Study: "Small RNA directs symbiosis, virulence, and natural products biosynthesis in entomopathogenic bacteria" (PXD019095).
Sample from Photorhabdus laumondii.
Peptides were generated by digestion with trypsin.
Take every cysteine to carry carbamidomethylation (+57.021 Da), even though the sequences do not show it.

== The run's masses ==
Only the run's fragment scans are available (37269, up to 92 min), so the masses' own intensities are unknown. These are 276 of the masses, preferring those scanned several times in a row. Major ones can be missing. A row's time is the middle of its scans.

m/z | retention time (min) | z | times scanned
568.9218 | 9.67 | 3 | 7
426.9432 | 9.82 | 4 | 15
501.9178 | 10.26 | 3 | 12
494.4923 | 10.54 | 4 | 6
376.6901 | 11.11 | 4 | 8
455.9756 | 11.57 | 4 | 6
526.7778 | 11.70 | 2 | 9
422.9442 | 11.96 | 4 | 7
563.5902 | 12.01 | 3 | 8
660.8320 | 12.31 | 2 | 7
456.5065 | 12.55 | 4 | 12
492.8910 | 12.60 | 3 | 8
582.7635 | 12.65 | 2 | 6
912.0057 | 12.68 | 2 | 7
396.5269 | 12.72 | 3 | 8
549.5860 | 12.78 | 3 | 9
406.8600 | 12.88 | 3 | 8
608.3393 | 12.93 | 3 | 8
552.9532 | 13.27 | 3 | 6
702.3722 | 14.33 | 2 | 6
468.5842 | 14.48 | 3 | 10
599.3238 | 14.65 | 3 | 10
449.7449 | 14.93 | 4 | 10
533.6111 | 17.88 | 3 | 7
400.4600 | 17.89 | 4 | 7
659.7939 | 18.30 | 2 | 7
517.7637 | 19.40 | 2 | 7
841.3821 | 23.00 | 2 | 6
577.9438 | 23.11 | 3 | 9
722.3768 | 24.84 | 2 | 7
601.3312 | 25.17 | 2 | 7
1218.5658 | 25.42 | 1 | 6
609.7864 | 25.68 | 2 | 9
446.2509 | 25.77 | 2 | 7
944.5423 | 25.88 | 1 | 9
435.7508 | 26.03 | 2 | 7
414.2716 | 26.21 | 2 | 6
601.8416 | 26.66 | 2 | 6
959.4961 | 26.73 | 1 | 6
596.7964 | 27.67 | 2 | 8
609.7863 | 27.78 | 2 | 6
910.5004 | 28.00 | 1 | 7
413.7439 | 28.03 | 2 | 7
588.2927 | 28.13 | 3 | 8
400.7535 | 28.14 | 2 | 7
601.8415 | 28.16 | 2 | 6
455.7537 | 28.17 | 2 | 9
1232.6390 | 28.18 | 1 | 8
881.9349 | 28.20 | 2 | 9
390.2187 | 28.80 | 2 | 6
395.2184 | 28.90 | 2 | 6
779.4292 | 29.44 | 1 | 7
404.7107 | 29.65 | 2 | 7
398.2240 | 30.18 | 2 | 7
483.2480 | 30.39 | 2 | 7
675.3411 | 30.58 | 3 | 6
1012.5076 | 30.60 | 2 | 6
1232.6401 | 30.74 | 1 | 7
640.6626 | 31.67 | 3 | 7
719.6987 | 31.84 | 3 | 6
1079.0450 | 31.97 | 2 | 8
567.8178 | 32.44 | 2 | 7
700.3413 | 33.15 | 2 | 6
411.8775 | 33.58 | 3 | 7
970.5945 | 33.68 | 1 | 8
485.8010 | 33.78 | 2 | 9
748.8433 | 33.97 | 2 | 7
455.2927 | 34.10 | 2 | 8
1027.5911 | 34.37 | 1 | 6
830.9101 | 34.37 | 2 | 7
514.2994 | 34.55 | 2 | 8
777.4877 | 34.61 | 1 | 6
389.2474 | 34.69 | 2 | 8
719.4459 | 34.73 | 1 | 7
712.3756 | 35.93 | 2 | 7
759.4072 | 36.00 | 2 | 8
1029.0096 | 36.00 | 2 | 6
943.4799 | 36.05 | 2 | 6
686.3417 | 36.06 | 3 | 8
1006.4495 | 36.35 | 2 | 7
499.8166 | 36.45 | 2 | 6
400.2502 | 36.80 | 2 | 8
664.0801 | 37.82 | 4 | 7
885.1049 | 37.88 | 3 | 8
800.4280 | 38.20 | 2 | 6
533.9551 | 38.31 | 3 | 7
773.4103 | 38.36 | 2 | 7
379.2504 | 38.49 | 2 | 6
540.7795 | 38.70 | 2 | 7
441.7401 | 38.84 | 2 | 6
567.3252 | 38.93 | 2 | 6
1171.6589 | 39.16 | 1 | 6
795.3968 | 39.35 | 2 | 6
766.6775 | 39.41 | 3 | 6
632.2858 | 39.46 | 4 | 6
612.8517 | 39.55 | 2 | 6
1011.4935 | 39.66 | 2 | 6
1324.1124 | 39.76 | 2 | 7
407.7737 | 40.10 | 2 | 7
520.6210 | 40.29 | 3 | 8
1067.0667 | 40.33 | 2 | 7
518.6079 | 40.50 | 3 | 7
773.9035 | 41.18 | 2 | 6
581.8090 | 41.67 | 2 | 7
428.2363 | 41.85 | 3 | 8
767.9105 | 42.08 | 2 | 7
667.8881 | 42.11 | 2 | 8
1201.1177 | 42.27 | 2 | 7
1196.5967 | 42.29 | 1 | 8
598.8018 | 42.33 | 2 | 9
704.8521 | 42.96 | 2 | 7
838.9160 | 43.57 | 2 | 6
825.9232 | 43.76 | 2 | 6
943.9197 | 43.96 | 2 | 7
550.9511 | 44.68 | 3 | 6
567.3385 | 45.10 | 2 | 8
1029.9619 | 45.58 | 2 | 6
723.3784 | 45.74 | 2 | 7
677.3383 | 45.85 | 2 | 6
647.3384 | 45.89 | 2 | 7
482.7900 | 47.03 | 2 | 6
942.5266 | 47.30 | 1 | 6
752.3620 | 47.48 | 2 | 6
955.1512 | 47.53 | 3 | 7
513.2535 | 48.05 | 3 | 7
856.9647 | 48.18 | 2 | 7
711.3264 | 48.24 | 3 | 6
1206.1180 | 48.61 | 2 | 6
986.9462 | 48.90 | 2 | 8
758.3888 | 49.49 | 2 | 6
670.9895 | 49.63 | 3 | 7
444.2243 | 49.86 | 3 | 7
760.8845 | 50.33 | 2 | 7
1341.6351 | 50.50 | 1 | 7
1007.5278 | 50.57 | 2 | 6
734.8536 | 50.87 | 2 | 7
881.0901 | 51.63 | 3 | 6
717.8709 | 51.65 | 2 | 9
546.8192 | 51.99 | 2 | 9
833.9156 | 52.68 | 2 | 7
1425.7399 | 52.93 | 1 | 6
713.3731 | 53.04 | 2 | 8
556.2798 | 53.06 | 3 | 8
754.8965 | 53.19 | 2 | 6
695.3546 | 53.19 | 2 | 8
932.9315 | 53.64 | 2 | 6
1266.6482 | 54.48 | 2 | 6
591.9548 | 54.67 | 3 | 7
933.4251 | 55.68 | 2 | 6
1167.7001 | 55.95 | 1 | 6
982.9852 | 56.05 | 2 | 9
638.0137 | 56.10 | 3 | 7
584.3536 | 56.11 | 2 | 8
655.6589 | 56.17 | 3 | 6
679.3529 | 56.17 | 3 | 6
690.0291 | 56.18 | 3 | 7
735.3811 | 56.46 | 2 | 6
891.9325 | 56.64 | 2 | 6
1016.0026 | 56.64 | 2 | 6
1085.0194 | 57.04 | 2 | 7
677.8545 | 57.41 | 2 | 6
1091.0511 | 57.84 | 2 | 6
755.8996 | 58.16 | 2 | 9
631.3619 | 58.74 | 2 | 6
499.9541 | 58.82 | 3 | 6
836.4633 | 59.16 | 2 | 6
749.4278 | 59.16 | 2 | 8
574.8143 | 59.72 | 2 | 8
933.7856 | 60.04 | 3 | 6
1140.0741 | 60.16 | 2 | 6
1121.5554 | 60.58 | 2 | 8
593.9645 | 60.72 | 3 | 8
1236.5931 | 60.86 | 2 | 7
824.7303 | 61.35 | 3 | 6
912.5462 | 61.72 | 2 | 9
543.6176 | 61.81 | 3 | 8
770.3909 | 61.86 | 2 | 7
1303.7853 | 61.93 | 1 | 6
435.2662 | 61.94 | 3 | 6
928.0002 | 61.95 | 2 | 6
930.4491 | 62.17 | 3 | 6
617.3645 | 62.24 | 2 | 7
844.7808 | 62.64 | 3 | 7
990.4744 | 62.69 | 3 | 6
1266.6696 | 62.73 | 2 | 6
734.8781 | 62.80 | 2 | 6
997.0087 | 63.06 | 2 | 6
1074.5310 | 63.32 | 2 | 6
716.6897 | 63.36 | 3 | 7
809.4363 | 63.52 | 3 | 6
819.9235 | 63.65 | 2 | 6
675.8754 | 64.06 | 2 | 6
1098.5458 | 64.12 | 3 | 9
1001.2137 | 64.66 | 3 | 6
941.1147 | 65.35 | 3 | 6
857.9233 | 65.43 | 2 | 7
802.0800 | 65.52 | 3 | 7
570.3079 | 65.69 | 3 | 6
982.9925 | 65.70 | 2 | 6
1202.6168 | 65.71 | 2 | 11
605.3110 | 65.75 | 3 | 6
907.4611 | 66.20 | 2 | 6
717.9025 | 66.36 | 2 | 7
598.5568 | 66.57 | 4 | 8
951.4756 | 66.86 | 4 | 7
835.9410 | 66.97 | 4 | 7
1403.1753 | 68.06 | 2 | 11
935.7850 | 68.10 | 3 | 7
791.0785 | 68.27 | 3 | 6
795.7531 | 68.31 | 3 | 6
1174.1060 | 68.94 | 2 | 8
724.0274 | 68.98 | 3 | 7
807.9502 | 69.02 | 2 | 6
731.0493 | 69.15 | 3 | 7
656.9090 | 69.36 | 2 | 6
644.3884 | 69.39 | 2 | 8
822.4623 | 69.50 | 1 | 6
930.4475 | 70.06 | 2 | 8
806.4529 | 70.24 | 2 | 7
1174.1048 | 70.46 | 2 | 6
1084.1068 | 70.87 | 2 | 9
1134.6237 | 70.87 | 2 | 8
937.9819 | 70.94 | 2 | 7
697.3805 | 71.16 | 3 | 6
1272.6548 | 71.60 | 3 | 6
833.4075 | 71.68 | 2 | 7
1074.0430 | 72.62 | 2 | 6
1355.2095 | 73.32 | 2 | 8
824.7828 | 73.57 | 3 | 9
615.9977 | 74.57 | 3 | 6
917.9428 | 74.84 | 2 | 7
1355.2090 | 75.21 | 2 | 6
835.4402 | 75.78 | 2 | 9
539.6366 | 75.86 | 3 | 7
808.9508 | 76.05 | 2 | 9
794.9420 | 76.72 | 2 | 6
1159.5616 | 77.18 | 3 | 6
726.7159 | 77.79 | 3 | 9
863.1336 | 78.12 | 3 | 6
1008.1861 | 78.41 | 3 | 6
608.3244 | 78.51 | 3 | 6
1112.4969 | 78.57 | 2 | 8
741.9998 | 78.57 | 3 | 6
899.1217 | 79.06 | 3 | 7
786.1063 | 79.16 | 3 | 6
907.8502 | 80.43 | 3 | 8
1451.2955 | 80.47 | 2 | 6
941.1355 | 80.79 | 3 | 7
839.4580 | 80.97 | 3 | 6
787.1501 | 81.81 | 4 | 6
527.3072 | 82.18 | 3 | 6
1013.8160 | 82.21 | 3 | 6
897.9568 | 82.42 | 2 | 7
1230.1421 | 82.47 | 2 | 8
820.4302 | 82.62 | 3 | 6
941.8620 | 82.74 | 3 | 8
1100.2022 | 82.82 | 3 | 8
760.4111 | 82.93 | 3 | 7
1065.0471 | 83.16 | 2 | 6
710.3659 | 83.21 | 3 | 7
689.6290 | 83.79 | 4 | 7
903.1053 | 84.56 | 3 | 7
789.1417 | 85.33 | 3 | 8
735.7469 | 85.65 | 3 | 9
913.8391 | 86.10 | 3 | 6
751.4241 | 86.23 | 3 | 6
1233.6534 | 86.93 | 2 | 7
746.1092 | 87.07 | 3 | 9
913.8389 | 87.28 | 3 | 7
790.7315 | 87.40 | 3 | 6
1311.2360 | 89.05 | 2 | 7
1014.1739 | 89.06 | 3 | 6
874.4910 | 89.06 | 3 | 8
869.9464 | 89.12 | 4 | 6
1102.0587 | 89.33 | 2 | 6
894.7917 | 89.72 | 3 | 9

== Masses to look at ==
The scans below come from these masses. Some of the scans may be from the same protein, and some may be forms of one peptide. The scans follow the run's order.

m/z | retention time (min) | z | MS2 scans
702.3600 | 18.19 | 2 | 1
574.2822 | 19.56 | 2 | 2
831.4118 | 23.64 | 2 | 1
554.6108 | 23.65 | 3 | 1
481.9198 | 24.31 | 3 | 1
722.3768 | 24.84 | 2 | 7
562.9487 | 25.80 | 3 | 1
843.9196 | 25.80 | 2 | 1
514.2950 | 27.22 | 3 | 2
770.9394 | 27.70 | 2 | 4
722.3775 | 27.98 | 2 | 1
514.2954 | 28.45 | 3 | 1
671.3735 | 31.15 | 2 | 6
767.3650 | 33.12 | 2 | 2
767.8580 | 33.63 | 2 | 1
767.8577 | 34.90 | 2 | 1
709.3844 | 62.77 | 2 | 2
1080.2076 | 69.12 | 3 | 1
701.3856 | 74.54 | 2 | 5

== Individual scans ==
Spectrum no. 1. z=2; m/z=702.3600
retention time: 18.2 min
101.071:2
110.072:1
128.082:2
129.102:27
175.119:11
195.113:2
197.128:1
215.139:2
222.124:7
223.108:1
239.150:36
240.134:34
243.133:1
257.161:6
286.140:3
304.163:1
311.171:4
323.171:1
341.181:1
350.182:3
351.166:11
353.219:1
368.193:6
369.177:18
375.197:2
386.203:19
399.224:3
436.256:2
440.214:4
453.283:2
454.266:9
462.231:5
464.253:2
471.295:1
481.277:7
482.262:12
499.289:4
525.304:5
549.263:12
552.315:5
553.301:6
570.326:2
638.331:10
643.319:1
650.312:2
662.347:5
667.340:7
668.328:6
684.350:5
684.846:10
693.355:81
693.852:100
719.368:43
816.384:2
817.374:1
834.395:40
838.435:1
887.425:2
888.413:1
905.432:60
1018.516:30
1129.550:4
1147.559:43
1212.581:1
Match: QKEIADGLSSAER (high)
Source protein: ATP synthase subunit b (atpF, Q7NA90)
Fragment matches:
  101.071 a1
  175.119 y1
  215.139 internal EI-CO
  239.150 b2-H2O
  240.134 b2-NH3
  243.133 internal EI
  257.161 b2
  286.140 internal DGL
  304.163 y2
  368.193 b3-H2O
  369.177 b3-NH3
  375.197 y3
  386.203 b3
  462.231 y4
  471.295 a4
  481.277 b4-H2O
  482.262 b4-NH3
  499.289 b4
  549.263 y5
  552.315 b5-H2O
  553.301 b5-NH3
  570.326 b5
  638.331 y12(2+)
  662.347 y6
  667.340 b6-H2O
  668.328 b6-NH3
  693.355 precursor-H2O(2+)
  693.852 precursor-NH3(2+)
  719.368 y7
  816.384 y8-H2O
  817.374 y8-NH3
  834.395 y8
  838.435 b8-NH3
  887.425 y9-H2O
  888.413 y9-NH3
  905.432 y9
  1018.516 y10
  1129.550 y11-H2O
  1147.559 y11
  1212.581 b12-NH3

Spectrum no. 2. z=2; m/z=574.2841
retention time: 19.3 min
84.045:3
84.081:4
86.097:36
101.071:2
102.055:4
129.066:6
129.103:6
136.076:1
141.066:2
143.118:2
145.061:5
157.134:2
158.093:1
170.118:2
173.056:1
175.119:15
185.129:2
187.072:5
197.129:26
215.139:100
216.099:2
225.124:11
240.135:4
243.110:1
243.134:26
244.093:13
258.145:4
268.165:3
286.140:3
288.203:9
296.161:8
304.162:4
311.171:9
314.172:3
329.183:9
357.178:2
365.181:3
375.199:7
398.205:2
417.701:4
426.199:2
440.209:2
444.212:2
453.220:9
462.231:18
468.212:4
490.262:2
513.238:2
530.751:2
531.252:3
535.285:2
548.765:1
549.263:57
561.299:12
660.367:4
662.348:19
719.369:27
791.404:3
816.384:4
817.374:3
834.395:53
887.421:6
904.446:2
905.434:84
Against scan 1, the neutral mass is about 256.15 Da lighter. The peaks in common include that scan's y2, y3, y4, y5, y6, y7, y8 and y9. Moved by the same mass: that scan's b4 to 243.134 (b2 here), b5 to 314.172 (b3 here).
Match: EIADGLSSAER (high)
Source protein: ATP synthase subunit b (atpF, Q7NA90)
Fragment matches:
  84.045 immonium E-H2O
  86.097 immonium L/I
  102.055 a1
  145.061 internal DG-CO
  157.134 internal IA-CO
  158.093 y1-NH3
  173.056 internal DG
  175.119 y1
  185.129 internal IA
  187.072 internal AD
  215.139 a2
  225.124 b2-H2O
  240.135 internal GLS-H2O
  243.134 b2
  244.093 internal ADG
  258.145 internal GLS
  286.140 internal DGL
  296.161 b3-H2O
  304.162 y2
  314.172 b3
  357.178 internal IADG
  375.199 y3
  417.701 y8(2+)
  453.220 y9(2+)
  462.231 y4
  468.212 b5-H2O
  531.252 y5-H2O
  549.263 y5
  662.348 y6
  719.369 y7
  816.384 y8-H2O
  817.374 y8-NH3
  834.395 y8
  887.421 y9-H2O
  905.434 y9

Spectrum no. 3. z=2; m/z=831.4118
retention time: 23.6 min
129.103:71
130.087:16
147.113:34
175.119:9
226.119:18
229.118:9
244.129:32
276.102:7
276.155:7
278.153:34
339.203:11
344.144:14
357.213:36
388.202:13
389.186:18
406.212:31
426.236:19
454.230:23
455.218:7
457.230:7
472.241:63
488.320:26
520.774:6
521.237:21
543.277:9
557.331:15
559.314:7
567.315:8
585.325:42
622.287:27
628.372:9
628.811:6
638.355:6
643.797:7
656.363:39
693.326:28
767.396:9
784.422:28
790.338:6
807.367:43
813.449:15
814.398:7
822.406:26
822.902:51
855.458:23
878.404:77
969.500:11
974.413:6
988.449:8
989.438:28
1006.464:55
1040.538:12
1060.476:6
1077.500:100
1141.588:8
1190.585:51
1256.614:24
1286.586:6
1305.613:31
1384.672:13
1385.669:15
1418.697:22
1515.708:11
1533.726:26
Match: KDLDLAQANATDQMK (high)
Source protein: ATP synthase subunit b (atpF, Q7NA90)
Fragment matches:
  129.103 y1-H2O
  130.087 y1-NH3
  147.113 y1
  226.119 b2-H2O
  229.118 internal DL
  244.129 b2
  278.153 y2
  339.203 b3-H2O
  344.144 internal DLD
  357.213 b3
  388.202 y3-H2O
  389.186 y3-NH3
  406.212 y3
  454.230 b4-H2O
  455.218 b4-NH3
  457.230 internal DLDL
  472.241 b4
  520.774 b10(2+)
  521.237 y4
  557.331 a5
  567.315 b5-H2O
  585.325 b5
  622.287 y5
  628.372 a6
  628.811 b12(2+)
  638.355 b6-H2O
  656.363 b6
  693.326 y6
  767.396 b7-NH3
  784.422 b7
  790.338 y7-NH3
  807.367 y7
  822.406 precursor-H2O(2+)
  822.902 precursor-NH3(2+)
  855.458 b8
  878.404 y8
  969.500 b9
  988.449 y9-H2O
  989.438 y9-NH3
  1006.464 y9
  1040.538 b10
  1060.476 y10-NH3
  1077.500 y10
  1141.588 b11
  1190.585 y11
  1256.614 b12
  1305.613 y12
  1384.672 b13
  1385.669 b13 iso1
  1418.697 y13
  1515.708 b14
  1533.726 y14

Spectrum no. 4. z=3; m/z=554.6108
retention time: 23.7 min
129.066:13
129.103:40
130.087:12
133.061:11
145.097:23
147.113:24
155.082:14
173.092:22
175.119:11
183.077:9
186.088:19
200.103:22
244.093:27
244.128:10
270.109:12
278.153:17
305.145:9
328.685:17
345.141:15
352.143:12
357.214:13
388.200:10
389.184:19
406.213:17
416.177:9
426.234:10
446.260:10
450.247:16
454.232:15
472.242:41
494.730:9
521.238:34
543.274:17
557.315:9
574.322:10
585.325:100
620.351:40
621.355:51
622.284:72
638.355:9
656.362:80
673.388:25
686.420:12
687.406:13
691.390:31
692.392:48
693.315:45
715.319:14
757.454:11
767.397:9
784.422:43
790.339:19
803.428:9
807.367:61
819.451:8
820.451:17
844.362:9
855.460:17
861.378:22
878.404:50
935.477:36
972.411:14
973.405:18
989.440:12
The same neutral mass as scan 3, at another charge and at about the same time. The peaks in common include that scan's b8, y1, y2, y3, y4, y5, y7 and y8.
Match: KDLDLAQANATDQMK (high)
Source protein: ATP synthase subunit b (atpF, Q7NA90)
Fragment matches:
  129.103 y1-H2O
  130.087 y1-NH3
  145.097 internal AT-CO
  147.113 y1
  155.082 internal AT-H2O
  173.092 internal AT
  186.088 internal AN
  200.103 internal AQ
  244.093 internal DQ
  244.128 b2
  278.153 y2
  328.685 b6(2+)
  345.141 internal TDQ
  357.214 b3
  388.200 y3-H2O
  389.184 y3-NH3
  406.213 y3
  416.177 internal ATDQ
  454.232 b4-H2O
  472.242 b4
  494.730 y9-H2O(2+)
  521.238 y4
  585.325 b5
  622.284 y5
  638.355 b6-H2O
  656.362 b6
  767.397 b7-NH3
  784.422 b7
  790.339 y7-NH3
  807.367 y7
  855.460 b8
  861.378 y8-NH3
  878.404 y8
  989.440 y9-NH3

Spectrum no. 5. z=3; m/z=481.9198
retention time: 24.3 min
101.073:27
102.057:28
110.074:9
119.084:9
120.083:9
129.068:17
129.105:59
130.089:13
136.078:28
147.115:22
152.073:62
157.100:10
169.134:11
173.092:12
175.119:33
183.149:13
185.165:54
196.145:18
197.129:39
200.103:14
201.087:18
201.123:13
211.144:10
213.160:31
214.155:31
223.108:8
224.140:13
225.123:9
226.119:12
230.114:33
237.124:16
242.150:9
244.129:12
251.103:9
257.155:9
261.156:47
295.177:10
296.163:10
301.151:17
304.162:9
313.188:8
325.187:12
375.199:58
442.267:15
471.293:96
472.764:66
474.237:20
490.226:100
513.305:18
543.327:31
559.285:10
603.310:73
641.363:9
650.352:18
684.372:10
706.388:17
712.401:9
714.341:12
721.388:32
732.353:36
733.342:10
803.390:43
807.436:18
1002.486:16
Match: IVTQAQAEIDAER (high)
Source protein: ATP synthase subunit b (atpF, Q7NA90)
Fragment matches:
  101.073 immonium Q
  102.057 immonium E
  175.119 y1
  185.165 a2
  213.160 b2
  301.151 internal TQA
  304.162 y2
  375.199 y3
  442.267 b4
  490.226 y4
  513.305 b5
  603.310 y5
  641.363 b6
  712.401 b7
  714.341 y6-H2O
  732.353 y6
  803.390 y7
  1002.486 y9

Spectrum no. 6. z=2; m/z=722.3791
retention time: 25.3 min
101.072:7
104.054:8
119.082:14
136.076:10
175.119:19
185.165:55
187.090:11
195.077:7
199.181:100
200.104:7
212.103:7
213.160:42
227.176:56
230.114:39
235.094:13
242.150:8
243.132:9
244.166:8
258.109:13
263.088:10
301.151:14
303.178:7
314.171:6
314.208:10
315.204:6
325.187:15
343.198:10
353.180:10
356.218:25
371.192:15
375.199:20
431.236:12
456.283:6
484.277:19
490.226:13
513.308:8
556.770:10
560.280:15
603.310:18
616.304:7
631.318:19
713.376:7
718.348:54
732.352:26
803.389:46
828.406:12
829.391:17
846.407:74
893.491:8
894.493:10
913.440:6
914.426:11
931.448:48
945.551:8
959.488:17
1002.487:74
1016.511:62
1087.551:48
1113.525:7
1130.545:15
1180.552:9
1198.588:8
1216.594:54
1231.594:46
The same neutral mass as scan 5, at another charge. Shared peaks include scan 5's b5, y1, y3, y4, y5, y6, y7 and y9.
Match: IVTQAQAEIDAER (high)
Source protein: ATP synthase subunit b (atpF, Q7NA90)
Fragment matches:
  101.072 immonium Q
  175.119 y1
  185.165 a2
  213.160 b2
  301.151 internal TQA
  314.171 internal AEI
  314.208 b3
  375.199 y3
  490.226 y4
  513.308 b5
  556.770 y10-H2O(2+)
  603.310 y5
  616.304 y11(2+)
  713.376 precursor-H2O(2+)
  732.352 y6
  803.389 y7
  913.440 y8-H2O
  914.426 y8-NH3
  931.448 y8
  1002.487 y9
  1113.525 y10-NH3
  1130.545 y10
  1231.594 y11

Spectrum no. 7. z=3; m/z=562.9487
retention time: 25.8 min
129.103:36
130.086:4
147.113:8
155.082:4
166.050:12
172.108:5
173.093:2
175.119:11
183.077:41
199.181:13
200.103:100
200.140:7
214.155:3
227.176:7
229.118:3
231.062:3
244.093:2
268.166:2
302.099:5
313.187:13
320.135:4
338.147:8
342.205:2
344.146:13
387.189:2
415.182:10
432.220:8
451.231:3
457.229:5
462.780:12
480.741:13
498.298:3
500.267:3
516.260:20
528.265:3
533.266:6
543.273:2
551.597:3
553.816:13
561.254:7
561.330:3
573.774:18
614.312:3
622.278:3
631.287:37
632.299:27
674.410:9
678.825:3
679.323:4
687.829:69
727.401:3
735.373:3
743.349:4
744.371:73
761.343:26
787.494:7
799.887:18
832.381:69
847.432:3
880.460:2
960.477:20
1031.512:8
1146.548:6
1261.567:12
Match: AQILDDAKAEAEQER (high)
Source protein: ATP synthase subunit b (atpF, Q7NA90)
Fragment matches:
  172.108 a2
  175.119 y1
  183.077 b2-NH3
  199.181 internal IL-CO
  200.103 b2
  200.140 internal AK
  227.176 internal IL
  229.118 internal LD
  231.062 internal DD
  302.099 internal DDA
  313.187 b3
  342.205 internal ILD
  344.146 internal LDD
  415.182 internal LDDA
  432.220 y3
  457.229 internal ILDD
  480.741 y8(2+)
  516.260 y9(2+)
  573.774 y10(2+)
  622.278 y11-H2O(2+)
  631.287 y11(2+)
  632.299 y5
  678.825 y12-H2O(2+)
  679.323 y12-H2O(2+) iso1
  687.829 y12(2+)
  735.373 y13-H2O(2+)
  744.371 y13(2+)
  761.343 y6
  799.887 y14-NH3(2+)
  832.381 y7
  960.477 y8
  1031.512 y9
  1146.548 y10
  1261.567 y11

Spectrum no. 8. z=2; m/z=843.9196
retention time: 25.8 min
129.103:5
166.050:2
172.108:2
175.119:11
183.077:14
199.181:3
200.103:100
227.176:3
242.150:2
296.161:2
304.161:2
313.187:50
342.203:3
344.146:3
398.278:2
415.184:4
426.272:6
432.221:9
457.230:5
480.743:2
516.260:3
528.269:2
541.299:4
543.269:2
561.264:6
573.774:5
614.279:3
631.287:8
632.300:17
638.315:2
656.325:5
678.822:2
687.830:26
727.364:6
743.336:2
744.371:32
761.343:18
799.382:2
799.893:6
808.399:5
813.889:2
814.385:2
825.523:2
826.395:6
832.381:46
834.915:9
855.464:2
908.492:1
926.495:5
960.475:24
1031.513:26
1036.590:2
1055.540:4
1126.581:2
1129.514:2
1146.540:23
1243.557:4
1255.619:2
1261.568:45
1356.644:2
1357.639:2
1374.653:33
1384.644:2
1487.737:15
Same neutral mass as scan 7, at another charge and at about the same time. Shared peaks include that scan's y9, y9(2+), y10, y10(2+), y11, y11(2+), y12(2+) and y13(2+).
Match: AQILDDAKAEAEQER (high)
Source protein: ATP synthase subunit b (atpF, Q7NA90)
Fragment matches:
  172.108 a2
  175.119 y1
  183.077 b2-NH3
  199.181 internal IL-CO
  200.103 b2
  227.176 internal IL
  242.150 internal QI
  296.161 b3-NH3
  304.161 y2
  313.187 b3
  342.203 internal ILD
  344.146 internal LDD
  398.278 a4
  415.184 internal LDDA
  426.272 b4
  432.221 y3
  457.230 internal ILDD
  480.743 y8(2+)
  516.260 y9(2+)
  528.269 b10(2+)
  541.299 b5
  561.264 y4
  573.774 y10(2+)
  631.287 y11(2+)
  632.300 y5
  638.315 b6-H2O
  656.325 b6
  678.822 y12-H2O(2+)
  687.830 y12(2+)
  727.364 b7
  743.336 y6-H2O
  744.371 y13(2+)
  761.343 y6
  799.893 y14-NH3(2+)
  808.399 y14(2+)
  832.381 y7
  834.915 precursor-H2O(2+)
  855.464 b8
  908.492 b9-H2O
  926.495 b9
  960.475 y8
  1031.513 y9
  1055.540 b10
  1126.581 b11
  1129.514 y10-NH3
  1146.540 y10
  1243.557 y11-H2O
  1255.619 b12
  1261.568 y11
  1356.644 y12-H2O
  1357.639 y12-H2O iso1
  1374.653 y12
  1487.737 y13

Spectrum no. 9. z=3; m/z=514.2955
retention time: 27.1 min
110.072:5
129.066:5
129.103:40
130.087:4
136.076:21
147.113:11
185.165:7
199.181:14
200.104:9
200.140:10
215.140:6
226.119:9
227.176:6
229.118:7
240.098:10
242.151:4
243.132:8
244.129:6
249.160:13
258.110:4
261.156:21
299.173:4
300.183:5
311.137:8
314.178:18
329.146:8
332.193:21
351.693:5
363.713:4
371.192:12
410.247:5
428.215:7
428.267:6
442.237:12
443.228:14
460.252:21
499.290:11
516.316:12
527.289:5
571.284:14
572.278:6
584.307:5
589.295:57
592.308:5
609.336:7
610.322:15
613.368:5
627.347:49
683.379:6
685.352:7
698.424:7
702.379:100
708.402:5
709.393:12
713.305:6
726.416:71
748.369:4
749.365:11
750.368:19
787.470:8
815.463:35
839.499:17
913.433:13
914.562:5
Match: AKVEAQVIIEQANK (high)
Source protein: ATP synthase subunit b (atpF, Q7NA90)
Fragment matches:
  129.103 y1-H2O
  130.087 y1-NH3
  147.113 y1
  199.181 internal II-CO
  200.104 internal AQ
  200.140 b2
  215.140 internal IE-CO
  227.176 internal II
  229.118 internal VE
  240.098 internal EQ-H2O
  243.132 internal IE
  244.129 y2-NH3
  258.110 internal EQ
  261.156 y2
  299.173 internal AQV
  311.137 internal EAQ-H2O
  314.178 b6(2+)
  329.146 internal EAQ
  332.193 y3
  351.693 y6(2+)
  363.713 b7(2+)
  371.192 internal IEQ
  428.215 internal VEAQ
  442.237 y4-H2O
  443.228 y4-NH3
  460.252 y4
  499.290 b5
  571.284 y5-H2O
  572.278 y5-H2O iso1
  589.295 y5
  609.336 b6-H2O
  610.322 b6-NH3
  627.347 b6
  685.352 y6-NH3
  698.424 a7
  702.379 y6
  708.402 b7-H2O
  709.393 b7-NH3
  726.416 b7
  815.463 y7
  839.499 b8

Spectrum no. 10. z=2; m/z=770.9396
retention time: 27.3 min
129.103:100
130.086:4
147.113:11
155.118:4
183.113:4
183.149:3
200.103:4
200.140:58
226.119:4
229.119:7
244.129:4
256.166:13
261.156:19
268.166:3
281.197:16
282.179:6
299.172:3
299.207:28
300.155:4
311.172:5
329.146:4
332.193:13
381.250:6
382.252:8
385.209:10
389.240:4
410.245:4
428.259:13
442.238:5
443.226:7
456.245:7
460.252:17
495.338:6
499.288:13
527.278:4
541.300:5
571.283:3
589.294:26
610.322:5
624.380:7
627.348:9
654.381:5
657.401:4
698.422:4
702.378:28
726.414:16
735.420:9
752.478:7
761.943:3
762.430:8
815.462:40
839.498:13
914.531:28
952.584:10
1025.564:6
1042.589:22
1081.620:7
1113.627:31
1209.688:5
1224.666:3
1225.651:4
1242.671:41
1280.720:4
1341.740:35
The same neutral mass as scan 9, at another charge and at about the same time. Recurring here: scan 9's b8, y1, y2, y3, y4, y5, y6 and y7.
Match: AKVEAQVIIEQANK (high)
Source protein: ATP synthase subunit b (atpF, Q7NA90)
Fragment matches:
  129.103 y1-H2O
  130.086 y1-NH3
  147.113 y1
  183.113 b2-NH3
  200.103 internal AQ
  200.140 b2
  229.119 internal VE
  244.129 y2-NH3
  261.156 y2
  281.197 b3-H2O
  282.179 b3-NH3
  299.172 internal AQV
  299.207 b3
  300.155 internal VEA
  329.146 internal EAQ
  332.193 y3
  410.245 b4-H2O
  442.238 y4-H2O
  443.226 y4-NH3
  460.252 y4
  499.288 b5
  571.283 y5-H2O
  589.294 y5
  610.322 b6-NH3
  627.348 b6
  698.422 a7
  702.378 y6
  726.414 b7
  735.420 y13(2+)
  762.430 precursor-NH3(2+)
  815.462 y7
  839.498 b8
  914.531 y8
  952.584 b9
  1025.564 y9-NH3
  1042.589 y9
  1081.620 b10
  1113.627 y10
  1209.688 b11
  1224.666 y11-H2O
  1225.651 y11-NH3
  1242.671 y11
  1280.720 b12
  1341.740 y12

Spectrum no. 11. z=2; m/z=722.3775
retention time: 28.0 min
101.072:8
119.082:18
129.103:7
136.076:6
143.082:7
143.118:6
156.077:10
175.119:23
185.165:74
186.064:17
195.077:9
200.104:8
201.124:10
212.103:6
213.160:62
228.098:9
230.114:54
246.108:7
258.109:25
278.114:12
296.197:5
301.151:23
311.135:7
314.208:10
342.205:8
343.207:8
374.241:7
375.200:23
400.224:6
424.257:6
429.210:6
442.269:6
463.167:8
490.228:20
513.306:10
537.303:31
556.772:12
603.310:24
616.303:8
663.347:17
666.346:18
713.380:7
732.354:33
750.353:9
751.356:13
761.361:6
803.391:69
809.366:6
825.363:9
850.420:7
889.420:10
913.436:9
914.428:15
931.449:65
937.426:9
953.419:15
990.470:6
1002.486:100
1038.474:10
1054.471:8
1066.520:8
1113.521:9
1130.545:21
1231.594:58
The same neutral mass as scan 5, at another charge, but 4 min later. Recurring here: that scan's b5, y1, y3, y4, y5, y6, y7 and y9.
Match: IVTQAQAEIDAER (high)
Source protein: ATP synthase subunit b (atpF, Q7NA90)
Fragment matches:
  101.072 immonium Q
  175.119 y1
  185.165 a2
  200.104 internal QA
  201.124 internal VT
  212.103 internal TQ-H2O
  213.160 b2
  230.114 internal TQ
  296.197 b3-H2O
  301.151 internal TQA
  314.208 b3
  375.200 y3
  400.224 internal VTQA
  424.257 b4-H2O
  429.210 internal TQAQ
  442.269 b4
  490.228 y4
  513.306 b5
  556.772 y10-H2O(2+)
  603.310 y5
  616.303 y11(2+)
  732.354 y6
  803.391 y7
  913.436 y8-H2O
  914.428 y8-NH3
  931.449 y8
  1002.486 y9
  1113.521 y10-NH3
  1130.545 y10
  1231.594 y11

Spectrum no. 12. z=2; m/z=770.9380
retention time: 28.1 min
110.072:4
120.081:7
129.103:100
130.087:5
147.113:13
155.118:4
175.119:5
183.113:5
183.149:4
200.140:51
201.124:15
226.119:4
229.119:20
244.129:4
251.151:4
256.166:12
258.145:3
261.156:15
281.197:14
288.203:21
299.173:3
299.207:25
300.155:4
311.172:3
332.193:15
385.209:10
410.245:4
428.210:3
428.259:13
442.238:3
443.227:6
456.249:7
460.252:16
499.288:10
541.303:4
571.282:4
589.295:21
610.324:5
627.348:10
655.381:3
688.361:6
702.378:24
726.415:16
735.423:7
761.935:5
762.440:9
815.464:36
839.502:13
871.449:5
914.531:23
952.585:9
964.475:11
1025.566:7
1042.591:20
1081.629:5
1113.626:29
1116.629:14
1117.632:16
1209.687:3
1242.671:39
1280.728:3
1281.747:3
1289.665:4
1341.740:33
Same precursor as scan 10. Shared peaks include that scan's y6, y7, y8, y9, y10, y11, y12 and y13(2+).
Match: AKVEAQVIIEQANK (high)
Source protein: ATP synthase subunit b (atpF, Q7NA90)
Fragment matches:
  129.103 y1-H2O
  130.087 y1-NH3
  147.113 y1
  183.113 b2-NH3
  200.140 b2
  201.124 internal VE-CO
  229.119 internal VE
  244.129 y2-NH3
  261.156 y2
  281.197 b3-H2O
  299.173 internal AQV
  299.207 b3
  300.155 internal VEA
  332.193 y3
  428.210 internal VEAQ
  442.238 y4-H2O
  443.227 y4-NH3
  460.252 y4
  499.288 b5
  571.282 y5-H2O
  589.295 y5
  610.324 b6-NH3
  627.348 b6
  702.378 y6
  726.415 b7
  735.423 y13(2+)
  761.935 precursor-H2O(2+)
  762.440 precursor-H2O(2+) iso1
  815.464 y7
  839.502 b8
  914.531 y8
  952.585 b9
  1025.566 y9-NH3
  1042.591 y9
  1081.629 b10
  1113.626 y10
  1209.687 b11
  1242.671 y11
  1280.728 b12
  1281.747 b12 iso1
  1341.740 y12

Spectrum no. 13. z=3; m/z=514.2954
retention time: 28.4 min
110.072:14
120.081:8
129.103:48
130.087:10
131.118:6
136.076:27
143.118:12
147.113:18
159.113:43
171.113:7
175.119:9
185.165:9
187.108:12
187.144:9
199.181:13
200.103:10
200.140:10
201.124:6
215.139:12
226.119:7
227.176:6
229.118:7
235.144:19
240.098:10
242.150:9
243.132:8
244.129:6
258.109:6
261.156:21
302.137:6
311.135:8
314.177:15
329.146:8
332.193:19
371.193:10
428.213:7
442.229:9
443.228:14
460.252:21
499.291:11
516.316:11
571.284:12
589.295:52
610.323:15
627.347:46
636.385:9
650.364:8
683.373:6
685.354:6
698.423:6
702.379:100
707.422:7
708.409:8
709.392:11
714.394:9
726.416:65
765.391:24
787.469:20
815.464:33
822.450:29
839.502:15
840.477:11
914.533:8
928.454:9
Same neutral mass as scan 10, in a different charge state. The peaks in common include that scan's y1, y2, y3, y4, y5, y6, y7 and y8.
Match: AKVEAQVIIEQANK (high)
Source protein: ATP synthase subunit b (atpF, Q7NA90)
Fragment matches:
  129.103 y1-H2O
  130.087 y1-NH3
  147.113 y1
  199.181 internal II-CO
  200.103 internal AQ
  200.140 b2
  201.124 internal VE-CO
  215.139 internal IE-CO
  227.176 internal II
  229.118 internal VE
  240.098 internal EQ-H2O
  243.132 internal IE
  244.129 y2-NH3
  258.109 internal EQ
  261.156 y2
  311.135 internal EAQ-H2O
  314.177 b6(2+)
  329.146 internal EAQ
  332.193 y3
  371.193 internal IEQ
  428.213 internal VEAQ
  442.229 internal IEQA
  443.228 y4-NH3
  460.252 y4
  499.291 b5
  571.284 y5-H2O
  589.295 y5
  610.323 b6-NH3
  627.347 b6
  685.354 y6-NH3
  698.423 a7
  702.379 y6
  708.409 b7-H2O
  709.392 b7-NH3
  726.416 b7
  815.464 y7
  839.502 b8
  914.533 y8

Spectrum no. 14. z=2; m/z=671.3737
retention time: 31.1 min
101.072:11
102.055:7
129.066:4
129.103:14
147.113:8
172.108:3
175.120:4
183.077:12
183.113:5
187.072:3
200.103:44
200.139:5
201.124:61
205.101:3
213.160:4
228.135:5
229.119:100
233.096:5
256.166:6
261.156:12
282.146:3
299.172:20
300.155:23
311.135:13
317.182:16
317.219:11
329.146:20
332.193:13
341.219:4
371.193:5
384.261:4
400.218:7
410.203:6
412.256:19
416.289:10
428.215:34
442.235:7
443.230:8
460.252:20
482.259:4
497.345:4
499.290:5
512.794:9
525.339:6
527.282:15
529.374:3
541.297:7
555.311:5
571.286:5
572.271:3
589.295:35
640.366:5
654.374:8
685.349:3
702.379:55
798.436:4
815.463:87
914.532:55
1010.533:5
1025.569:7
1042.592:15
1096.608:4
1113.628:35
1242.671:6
Compared with scan 12, the neutral mass is about 199.13 Da lighter. Shared peaks include scan 12's y4, y5, y6, y7, y8, y9, y10 and y11. Shifted by that mass: scan 12's b5 to 300.155 (b3 here), b6 to 428.215 (b4 here), b7 to 527.282 (b5 here), b8 to 640.366 (b6 here).
Match: VEAQVIIEQANK (high)
Source protein: ATP synthase subunit b (atpF, Q7NA90)
Fragment matches:
  101.072 immonium Q
  102.055 immonium E
  129.103 y1-H2O
  147.113 y1
  172.108 internal AQ-CO
  200.103 internal AQ
  200.139 internal QV-CO
  201.124 a2
  213.160 internal VI
  228.135 internal QV
  229.119 b2
  261.156 y2
  282.146 b3-H2O
  299.172 internal AQV
  300.155 b3
  311.135 internal EAQ-H2O
  329.146 internal EAQ
  332.193 y3
  341.219 internal QVI
  371.193 internal IEQ
  400.218 a4
  410.203 b4-H2O
  412.256 internal AQVI
  428.215 b4
  442.235 y4-H2O
  443.230 y4-NH3
  460.252 y4
  499.290 a5
  512.794 y9-H2O(2+)
  527.282 b5
  571.286 y5-H2O
  572.271 y5-NH3
  589.295 y5
  640.366 b6
  685.349 y6-NH3
  702.379 y6
  798.436 y7-NH3
  815.463 y7
  914.532 y8
  1025.569 y9-NH3
  1042.592 y9
  1096.608 y10-NH3
  1113.628 y10
  1242.671 y11

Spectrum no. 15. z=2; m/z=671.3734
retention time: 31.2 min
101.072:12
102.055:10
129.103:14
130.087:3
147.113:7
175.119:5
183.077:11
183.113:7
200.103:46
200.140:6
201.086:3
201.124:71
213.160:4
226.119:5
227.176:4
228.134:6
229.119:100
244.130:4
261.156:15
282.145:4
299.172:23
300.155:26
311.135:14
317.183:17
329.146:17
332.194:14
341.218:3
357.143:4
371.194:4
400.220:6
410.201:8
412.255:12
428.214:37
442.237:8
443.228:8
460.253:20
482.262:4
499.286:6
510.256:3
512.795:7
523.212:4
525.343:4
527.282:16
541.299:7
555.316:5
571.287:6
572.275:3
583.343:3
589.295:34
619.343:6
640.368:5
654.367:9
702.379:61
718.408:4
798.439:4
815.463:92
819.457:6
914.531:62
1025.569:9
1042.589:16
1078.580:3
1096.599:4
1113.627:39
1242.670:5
The same precursor as scan 14 and at about the same time. Shared peaks include that scan's y4, y5, y6, y7, y8, y9, y10 and y11.
Match: VEAQVIIEQANK (high)
Source protein: ATP synthase subunit b (atpF, Q7NA90)
Fragment matches:
  101.072 immonium Q
  102.055 immonium E
  129.103 y1-H2O
  130.087 y1-NH3
  147.113 y1
  183.077 internal EA-H2O
  200.103 internal AQ
  200.140 internal QV-CO
  201.086 internal EA
  201.124 a2
  213.160 internal VI
  227.176 internal II
  228.134 internal QV
  229.119 b2
  244.130 y2-NH3
  261.156 y2
  282.145 b3-H2O
  299.172 internal AQV
  300.155 b3
  311.135 internal EAQ-H2O
  329.146 internal EAQ
  332.194 y3
  341.218 internal QVI
  371.194 internal IEQ
  400.220 a4
  410.201 b4-H2O
  412.255 internal AQVI
  428.214 b4
  442.237 y4-H2O
  443.228 y4-NH3
  460.253 y4
  499.286 a5
  510.256 b5-NH3
  512.795 y9-H2O(2+)
  527.282 b5
  571.287 y5-H2O
  589.295 y5
  640.368 b6
  702.379 y6
  798.439 y7-NH3
  815.463 y7
  914.531 y8
  1025.569 y9-NH3
  1042.589 y9
  1096.599 y10-NH3
  1113.627 y10
  1242.670 y11

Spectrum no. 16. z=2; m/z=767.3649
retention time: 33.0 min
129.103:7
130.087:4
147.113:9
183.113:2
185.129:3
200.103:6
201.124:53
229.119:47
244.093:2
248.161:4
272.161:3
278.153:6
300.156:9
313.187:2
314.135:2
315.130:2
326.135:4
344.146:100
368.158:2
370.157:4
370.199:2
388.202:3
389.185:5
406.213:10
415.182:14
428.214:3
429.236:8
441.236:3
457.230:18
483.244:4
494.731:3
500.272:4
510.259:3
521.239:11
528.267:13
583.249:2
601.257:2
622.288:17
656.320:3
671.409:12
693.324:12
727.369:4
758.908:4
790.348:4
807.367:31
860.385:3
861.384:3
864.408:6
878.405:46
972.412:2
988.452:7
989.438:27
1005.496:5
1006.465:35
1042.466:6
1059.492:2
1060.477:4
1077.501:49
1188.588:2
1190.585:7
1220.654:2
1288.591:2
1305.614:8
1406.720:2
Compared with scan 3, the neutral mass is about 128.09 Da lighter. The peaks in common include scan 3's y5, y6, y7, y8, y9, y10, y11 and y12. Moved by the same mass: scan 3's b3 to 229.119 (b2 here), b4 to 344.146 (b3 here), b5 to 457.230 (b4 here), b6 to 528.267 (b5 here), b7 to 656.320 (b6 here).
Match: DLDLAQANATDQMK (high)
Source protein: ATP synthase subunit b (atpF, Q7NA90)
Fragment matches:
  129.103 y1-H2O
  130.087 y1-NH3
  147.113 y1
  185.129 internal LA
  200.103 internal AQ
  201.124 a2
  229.119 b2
  244.093 internal DQ
  278.153 y2
  300.156 internal DLA
  313.187 internal LAQ
  326.135 b3-H2O
  344.146 b3
  388.202 y3-H2O
  389.185 y3-NH3
  406.213 y3
  428.214 internal DLAQ
  429.236 a4
  457.230 b4
  494.731 y9-H2O(2+)
  500.272 a5
  510.259 b5-H2O
  521.239 y4
  528.267 b5
  622.288 y5
  656.320 b6
  693.324 y6
  727.369 b7
  790.348 y7-NH3
  807.367 y7
  861.384 y8-NH3
  878.405 y8
  988.452 y9-H2O
  989.438 y9-NH3
  1006.465 y9
  1059.492 y10-H2O
  1060.477 y10-NH3
  1077.501 y10
  1190.585 y11
  1288.591 y12-NH3
  1305.614 y12

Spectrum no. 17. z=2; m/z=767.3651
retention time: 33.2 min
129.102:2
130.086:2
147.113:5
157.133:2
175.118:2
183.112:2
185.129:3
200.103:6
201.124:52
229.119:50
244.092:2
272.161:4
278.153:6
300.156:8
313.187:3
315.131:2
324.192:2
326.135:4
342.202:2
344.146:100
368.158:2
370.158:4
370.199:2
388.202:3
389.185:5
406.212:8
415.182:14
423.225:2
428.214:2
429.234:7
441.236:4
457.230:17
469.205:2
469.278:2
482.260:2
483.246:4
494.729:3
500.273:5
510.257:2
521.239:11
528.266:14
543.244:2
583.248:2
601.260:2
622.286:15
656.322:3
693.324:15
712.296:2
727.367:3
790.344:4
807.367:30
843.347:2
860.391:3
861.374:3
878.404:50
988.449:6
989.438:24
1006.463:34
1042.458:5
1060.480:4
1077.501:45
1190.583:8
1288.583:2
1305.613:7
Same precursor as scan 16 and at about the same time. Recurring here: scan 16's y5, y6, y7, y8, y9, y10, y11 and y12.
Match: DLDLAQANATDQMK (high)
Source protein: ATP synthase subunit b (atpF, Q7NA90)
Fragment matches:
  129.102 y1-H2O
  130.086 y1-NH3
  147.113 y1
  157.133 internal LA-CO
  185.129 internal LA
  200.103 internal AQ
  201.124 a2
  229.119 b2
  244.092 internal DQ
  278.153 y2
  300.156 internal DLA
  313.187 internal LAQ
  326.135 b3-H2O
  342.202 internal LDL
  344.146 b3
  388.202 y3-H2O
  389.185 y3-NH3
  406.212 y3
  428.214 internal DLAQ
  429.234 a4
  457.230 b4
  494.729 y9-H2O(2+)
  500.273 a5
  510.257 b5-H2O
  521.239 y4
  528.266 b5
  622.286 y5
  656.322 b6
  693.324 y6
  727.367 b7
  790.344 y7-NH3
  807.367 y7
  860.391 y8-H2O
  861.374 y8-NH3
  878.404 y8
  988.449 y9-H2O
  989.438 y9-NH3
  1006.463 y9
  1060.480 y10-NH3
  1077.501 y10
  1190.583 y11
  1288.583 y12-NH3
  1305.613 y12

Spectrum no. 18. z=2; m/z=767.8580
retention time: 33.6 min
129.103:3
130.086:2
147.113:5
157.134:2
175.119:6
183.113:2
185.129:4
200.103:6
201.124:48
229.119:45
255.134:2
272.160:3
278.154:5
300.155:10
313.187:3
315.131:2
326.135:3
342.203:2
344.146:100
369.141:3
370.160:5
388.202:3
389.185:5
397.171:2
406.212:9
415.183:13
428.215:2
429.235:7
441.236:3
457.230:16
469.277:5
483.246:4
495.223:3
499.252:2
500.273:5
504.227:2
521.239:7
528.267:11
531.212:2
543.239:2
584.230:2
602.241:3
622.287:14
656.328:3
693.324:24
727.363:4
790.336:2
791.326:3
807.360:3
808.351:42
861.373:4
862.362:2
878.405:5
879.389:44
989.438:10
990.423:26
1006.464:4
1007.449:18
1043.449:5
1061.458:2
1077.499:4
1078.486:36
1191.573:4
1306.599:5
Relative to scan 17, the neutral mass is about 0.99 Da heavier. The peaks in common include scan 17's b6, b7, y1, y2, y3, y4, y5 and y6. Moved by the same mass: scan 17's y7 to 808.351, y8 to 879.389, y9 to 1007.449, y10 to 1078.486, y11 to 1191.573.
Match: DLDLAQAN[+0.9840]ATDQMK (high)
Source protein: ATP synthase subunit b (atpF, Q7NA90)
Fragment matches:
  129.103 y1-H2O
  130.086 y1-NH3
  147.113 y1
  157.134 internal LA-CO
  185.129 internal LA
  200.103 internal AQ
  201.124 a2
  229.119 b2
  278.154 y2
  300.155 internal DLA
  313.187 internal LAQ
  315.131 internal QAN[+0.9840]
  326.135 b3-H2O
  342.203 internal LDL
  344.146 b3
  388.202 y3-H2O
  389.185 y3-NH3
  406.212 y3
  428.215 internal DLAQ
  429.235 a4
  457.230 b4
  495.223 y9-H2O(2+)
  500.273 a5
  504.227 y9(2+)
  521.239 y4
  528.267 b5
  622.287 y5
  656.328 b6
  693.324 y6
  727.363 b7
  790.336 y7-H2O
  791.326 y7-NH3
  808.351 y7
  861.373 y8-H2O
  862.362 y8-NH3
  879.389 y8
  989.438 y9-H2O
  990.423 y9-NH3
  1007.449 y9
  1061.458 y10-NH3
  1078.486 y10
  1191.573 y11
  1306.599 y12

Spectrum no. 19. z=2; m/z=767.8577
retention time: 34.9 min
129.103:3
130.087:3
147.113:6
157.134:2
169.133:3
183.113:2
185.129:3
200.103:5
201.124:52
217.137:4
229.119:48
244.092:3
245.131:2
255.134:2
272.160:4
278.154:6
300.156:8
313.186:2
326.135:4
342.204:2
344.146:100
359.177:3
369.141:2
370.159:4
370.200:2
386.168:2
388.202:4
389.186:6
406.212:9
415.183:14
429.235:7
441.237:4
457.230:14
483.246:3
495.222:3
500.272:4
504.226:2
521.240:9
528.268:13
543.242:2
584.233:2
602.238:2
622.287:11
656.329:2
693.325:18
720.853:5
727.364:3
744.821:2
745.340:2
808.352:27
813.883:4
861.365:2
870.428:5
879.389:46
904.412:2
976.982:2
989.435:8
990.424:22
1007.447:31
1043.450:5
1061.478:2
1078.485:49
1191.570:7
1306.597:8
Same precursor as scan 18. The peaks in common include that scan's y6, y7, y8, y9, y9(2+), y10, y11 and y12.
Match: DLDLAQAN[+0.9840]ATDQMK (high)
Source protein: ATP synthase subunit b (atpF, Q7NA90)
Fragment matches:
  129.103 y1-H2O
  130.087 y1-NH3
  147.113 y1
  157.134 internal LA-CO
  185.129 internal LA
  200.103 internal AQ
  201.124 a2
  229.119 b2
  244.092 internal DQ
  278.154 y2
  300.156 internal DLA
  313.186 internal LAQ
  326.135 b3-H2O
  342.204 internal LDL
  344.146 b3
  386.168 internal AQAN[+0.9840]
  388.202 y3-H2O
  389.186 y3-NH3
  406.212 y3
  429.235 a4
  457.230 b4
  495.222 y9-H2O(2+)
  500.272 a5
  504.226 y9(2+)
  521.240 y4
  528.268 b5
  622.287 y5
  656.329 b6
  693.325 y6
  727.364 b7
  808.352 y7
  879.389 y8
  989.435 y9-H2O
  990.424 y9-NH3
  1007.447 y9
  1078.485 y10
  1191.570 y11
  1306.597 y12

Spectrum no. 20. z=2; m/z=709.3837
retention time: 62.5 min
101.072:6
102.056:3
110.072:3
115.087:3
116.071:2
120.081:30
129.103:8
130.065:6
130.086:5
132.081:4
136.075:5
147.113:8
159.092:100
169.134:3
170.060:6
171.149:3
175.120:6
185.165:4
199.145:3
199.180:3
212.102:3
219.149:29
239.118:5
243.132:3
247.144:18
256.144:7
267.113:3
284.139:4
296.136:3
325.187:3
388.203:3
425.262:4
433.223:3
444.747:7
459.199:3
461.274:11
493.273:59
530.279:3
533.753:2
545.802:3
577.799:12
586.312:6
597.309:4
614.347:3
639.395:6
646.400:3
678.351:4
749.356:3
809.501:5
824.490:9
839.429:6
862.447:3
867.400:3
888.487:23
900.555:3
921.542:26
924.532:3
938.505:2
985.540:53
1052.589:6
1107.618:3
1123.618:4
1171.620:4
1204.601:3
Match: FVWPPIM[+15.9949]AAIEK (fairly high)
Source protein: ATP synthase subunit b (atpF, Q7NA90)
Fragment matches:
  102.056 immonium E
  120.081 immonium F
  129.103 y1-H2O
  130.086 y1-NH3
  147.113 y1
  159.092 immonium W
  219.149 a2
  243.132 internal IE
  247.144 b2
  256.144 internal WP-CO
  284.139 internal WP
  433.223 b3
  444.747 y8(2+)
  461.274 y9-CH4SO(2+)
  493.273 y9(2+)
  530.279 b4
  577.799 y10-NH3(2+)
  586.312 y10(2+)
  597.309 internal PPIM[+15.9949]AA
  614.347 y6-CH4SO
  678.351 y6
  824.490 y8-CH4SO
  888.487 y8
  921.542 y9-CH4SO
  985.540 y9
  1107.618 y10-CH4SO
  1171.620 y10

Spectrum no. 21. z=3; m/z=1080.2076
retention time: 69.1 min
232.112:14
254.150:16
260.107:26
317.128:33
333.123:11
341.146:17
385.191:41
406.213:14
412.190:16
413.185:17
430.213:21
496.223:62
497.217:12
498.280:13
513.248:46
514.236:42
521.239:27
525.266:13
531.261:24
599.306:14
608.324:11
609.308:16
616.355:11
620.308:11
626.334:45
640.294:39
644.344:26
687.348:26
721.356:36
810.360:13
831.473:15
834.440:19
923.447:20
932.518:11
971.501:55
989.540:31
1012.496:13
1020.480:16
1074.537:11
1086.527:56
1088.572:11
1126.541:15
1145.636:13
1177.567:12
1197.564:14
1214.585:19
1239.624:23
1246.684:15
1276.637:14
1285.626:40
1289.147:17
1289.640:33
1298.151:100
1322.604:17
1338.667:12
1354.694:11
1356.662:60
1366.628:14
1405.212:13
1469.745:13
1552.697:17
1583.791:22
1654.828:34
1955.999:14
Match: unidentified

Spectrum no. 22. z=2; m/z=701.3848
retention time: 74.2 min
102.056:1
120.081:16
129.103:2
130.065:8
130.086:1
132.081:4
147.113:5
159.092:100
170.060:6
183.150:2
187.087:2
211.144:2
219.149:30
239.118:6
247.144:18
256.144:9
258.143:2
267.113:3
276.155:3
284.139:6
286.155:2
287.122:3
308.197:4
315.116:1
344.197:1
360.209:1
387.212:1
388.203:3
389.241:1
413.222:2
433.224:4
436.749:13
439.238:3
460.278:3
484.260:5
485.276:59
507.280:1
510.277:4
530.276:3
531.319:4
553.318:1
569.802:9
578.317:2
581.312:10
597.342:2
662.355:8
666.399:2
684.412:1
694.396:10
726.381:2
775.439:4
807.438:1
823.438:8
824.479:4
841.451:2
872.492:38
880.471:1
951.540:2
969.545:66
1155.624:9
Compared with scan 20, the neutral mass is about 16.00 Da lighter. The peaks in common include scan 20's b2, b3, b4 and y1. Shifted by that mass, divided by the ion's charge: scan 20's y6 to 662.355, y8 to 872.492, y8(2+) to 436.749, y9 to 969.545, y9(2+) to 485.276.
Match: FVWPPIMAAIEK (high)
Source protein: ATP synthase subunit b (atpF, Q7NA90)
Fragment matches:
  102.056 immonium E
  120.081 immonium F
  129.103 y1-H2O
  130.086 y1-NH3
  147.113 y1
  159.092 immonium W
  183.150 internal PI-CO
  211.144 internal PI
  219.149 a2
  247.144 b2
  256.144 internal WP-CO
  258.143 y2-H2O
  276.155 y2
  284.139 internal WP
  286.155 internal VW
  308.197 internal PPI
  387.212 internal IMAA
  389.241 y3
  413.222 internal PIMA
  433.224 b3
  436.749 y8(2+)
  439.238 internal PPIM
  460.278 y4
  484.260 internal PIMAA
  485.276 y9(2+)
  510.277 internal PPIMA
  530.276 b4
  531.319 y5
  569.802 y10-NH3(2+)
  578.317 y10(2+)
  581.312 internal PPIMAA
  597.342 internal PIMAAI
  662.355 y6
  775.439 y7
  872.492 y8
  951.540 y9-H2O
  969.545 y9
  1155.624 y10

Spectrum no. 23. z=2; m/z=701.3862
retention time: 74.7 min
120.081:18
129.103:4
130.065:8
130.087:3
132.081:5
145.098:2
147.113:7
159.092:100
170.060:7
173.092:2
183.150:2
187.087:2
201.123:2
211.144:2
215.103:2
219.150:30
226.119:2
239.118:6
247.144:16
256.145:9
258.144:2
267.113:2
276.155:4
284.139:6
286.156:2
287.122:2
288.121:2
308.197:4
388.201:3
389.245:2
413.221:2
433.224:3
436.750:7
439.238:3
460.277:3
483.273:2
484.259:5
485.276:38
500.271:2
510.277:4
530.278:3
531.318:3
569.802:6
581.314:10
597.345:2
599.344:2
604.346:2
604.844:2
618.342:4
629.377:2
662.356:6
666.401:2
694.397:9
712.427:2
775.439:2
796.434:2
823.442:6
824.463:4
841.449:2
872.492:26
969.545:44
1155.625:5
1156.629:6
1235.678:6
Same precursor as scan 22. Shared peaks include that scan's y5, y6, y7, y8, y8(2+), y9, y9(2+) and y10.
Match: FVWPPIMAAIEK (high)
Source protein: ATP synthase subunit b (atpF, Q7NA90)
Fragment matches:
  120.081 immonium F
  129.103 y1-H2O
  130.087 y1-NH3
  147.113 y1
  159.092 immonium W
  183.150 internal PI-CO
  211.144 internal PI
  219.150 a2
  247.144 b2
  256.145 internal WP-CO
  258.144 y2-H2O
  276.155 y2
  284.139 internal WP
  286.156 internal VW
  308.197 internal PPI
  413.221 internal PIMA
  433.224 b3
  436.750 y8(2+)
  439.238 internal PPIM
  460.277 y4
  484.259 internal PIMAA
  485.276 y9(2+)
  510.277 internal PPIMA
  530.278 b4
  531.318 y5
  569.802 y10-NH3(2+)
  581.314 internal PPIMAA
  597.345 internal PIMAAI
  662.356 y6
  775.439 y7
  872.492 y8
  969.545 y9
  1155.625 y10
  1156.629 y10 iso1

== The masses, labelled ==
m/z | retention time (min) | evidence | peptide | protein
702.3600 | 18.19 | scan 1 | QKEIADGLSSAER | atpF
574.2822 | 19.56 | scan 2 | EIADGLSSAER | atpF
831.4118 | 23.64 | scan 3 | KDLDLAQANATDQMK | atpF
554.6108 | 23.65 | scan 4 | KDLDLAQANATDQMK | atpF
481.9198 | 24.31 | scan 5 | IVTQAQAEIDAER | atpF
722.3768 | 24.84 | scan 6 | IVTQAQAEIDAER | atpF
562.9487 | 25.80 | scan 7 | AQILDDAKAEAEQER | atpF
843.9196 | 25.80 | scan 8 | AQILDDAKAEAEQER | atpF
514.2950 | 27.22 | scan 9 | AKVEAQVIIEQANK | atpF
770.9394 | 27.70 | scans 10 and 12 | AKVEAQVIIEQANK | atpF
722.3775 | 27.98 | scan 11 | IVTQAQAEIDAER | atpF
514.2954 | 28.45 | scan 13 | AKVEAQVIIEQANK | atpF
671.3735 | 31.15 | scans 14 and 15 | VEAQVIIEQANK | atpF
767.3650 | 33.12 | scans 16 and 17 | DLDLAQANATDQMK | atpF
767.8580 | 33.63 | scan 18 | DLDLAQAN[+0.9840]ATDQMK | atpF
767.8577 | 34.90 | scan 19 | DLDLAQAN[+0.9840]ATDQMK | atpF
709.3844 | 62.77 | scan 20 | FVWPPIM[+15.9949]AAIEK | atpF
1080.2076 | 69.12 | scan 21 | no label | -
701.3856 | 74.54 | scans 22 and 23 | FVWPPIMAAIEK | atpF

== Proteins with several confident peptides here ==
- Scans 1, 2, 3, 4, 5, 6, 7, 8, 9, 10, 11, 12, 13, 14, 15, 16, 17, 18, 19, 20, 22 and 23: 9 peptides of ATP synthase subunit b (atpF, Q7NA90). These scans cover residues 24-35, 37-49, 52-66, 68-81, 84-98 and 101-113 of its 156 residues.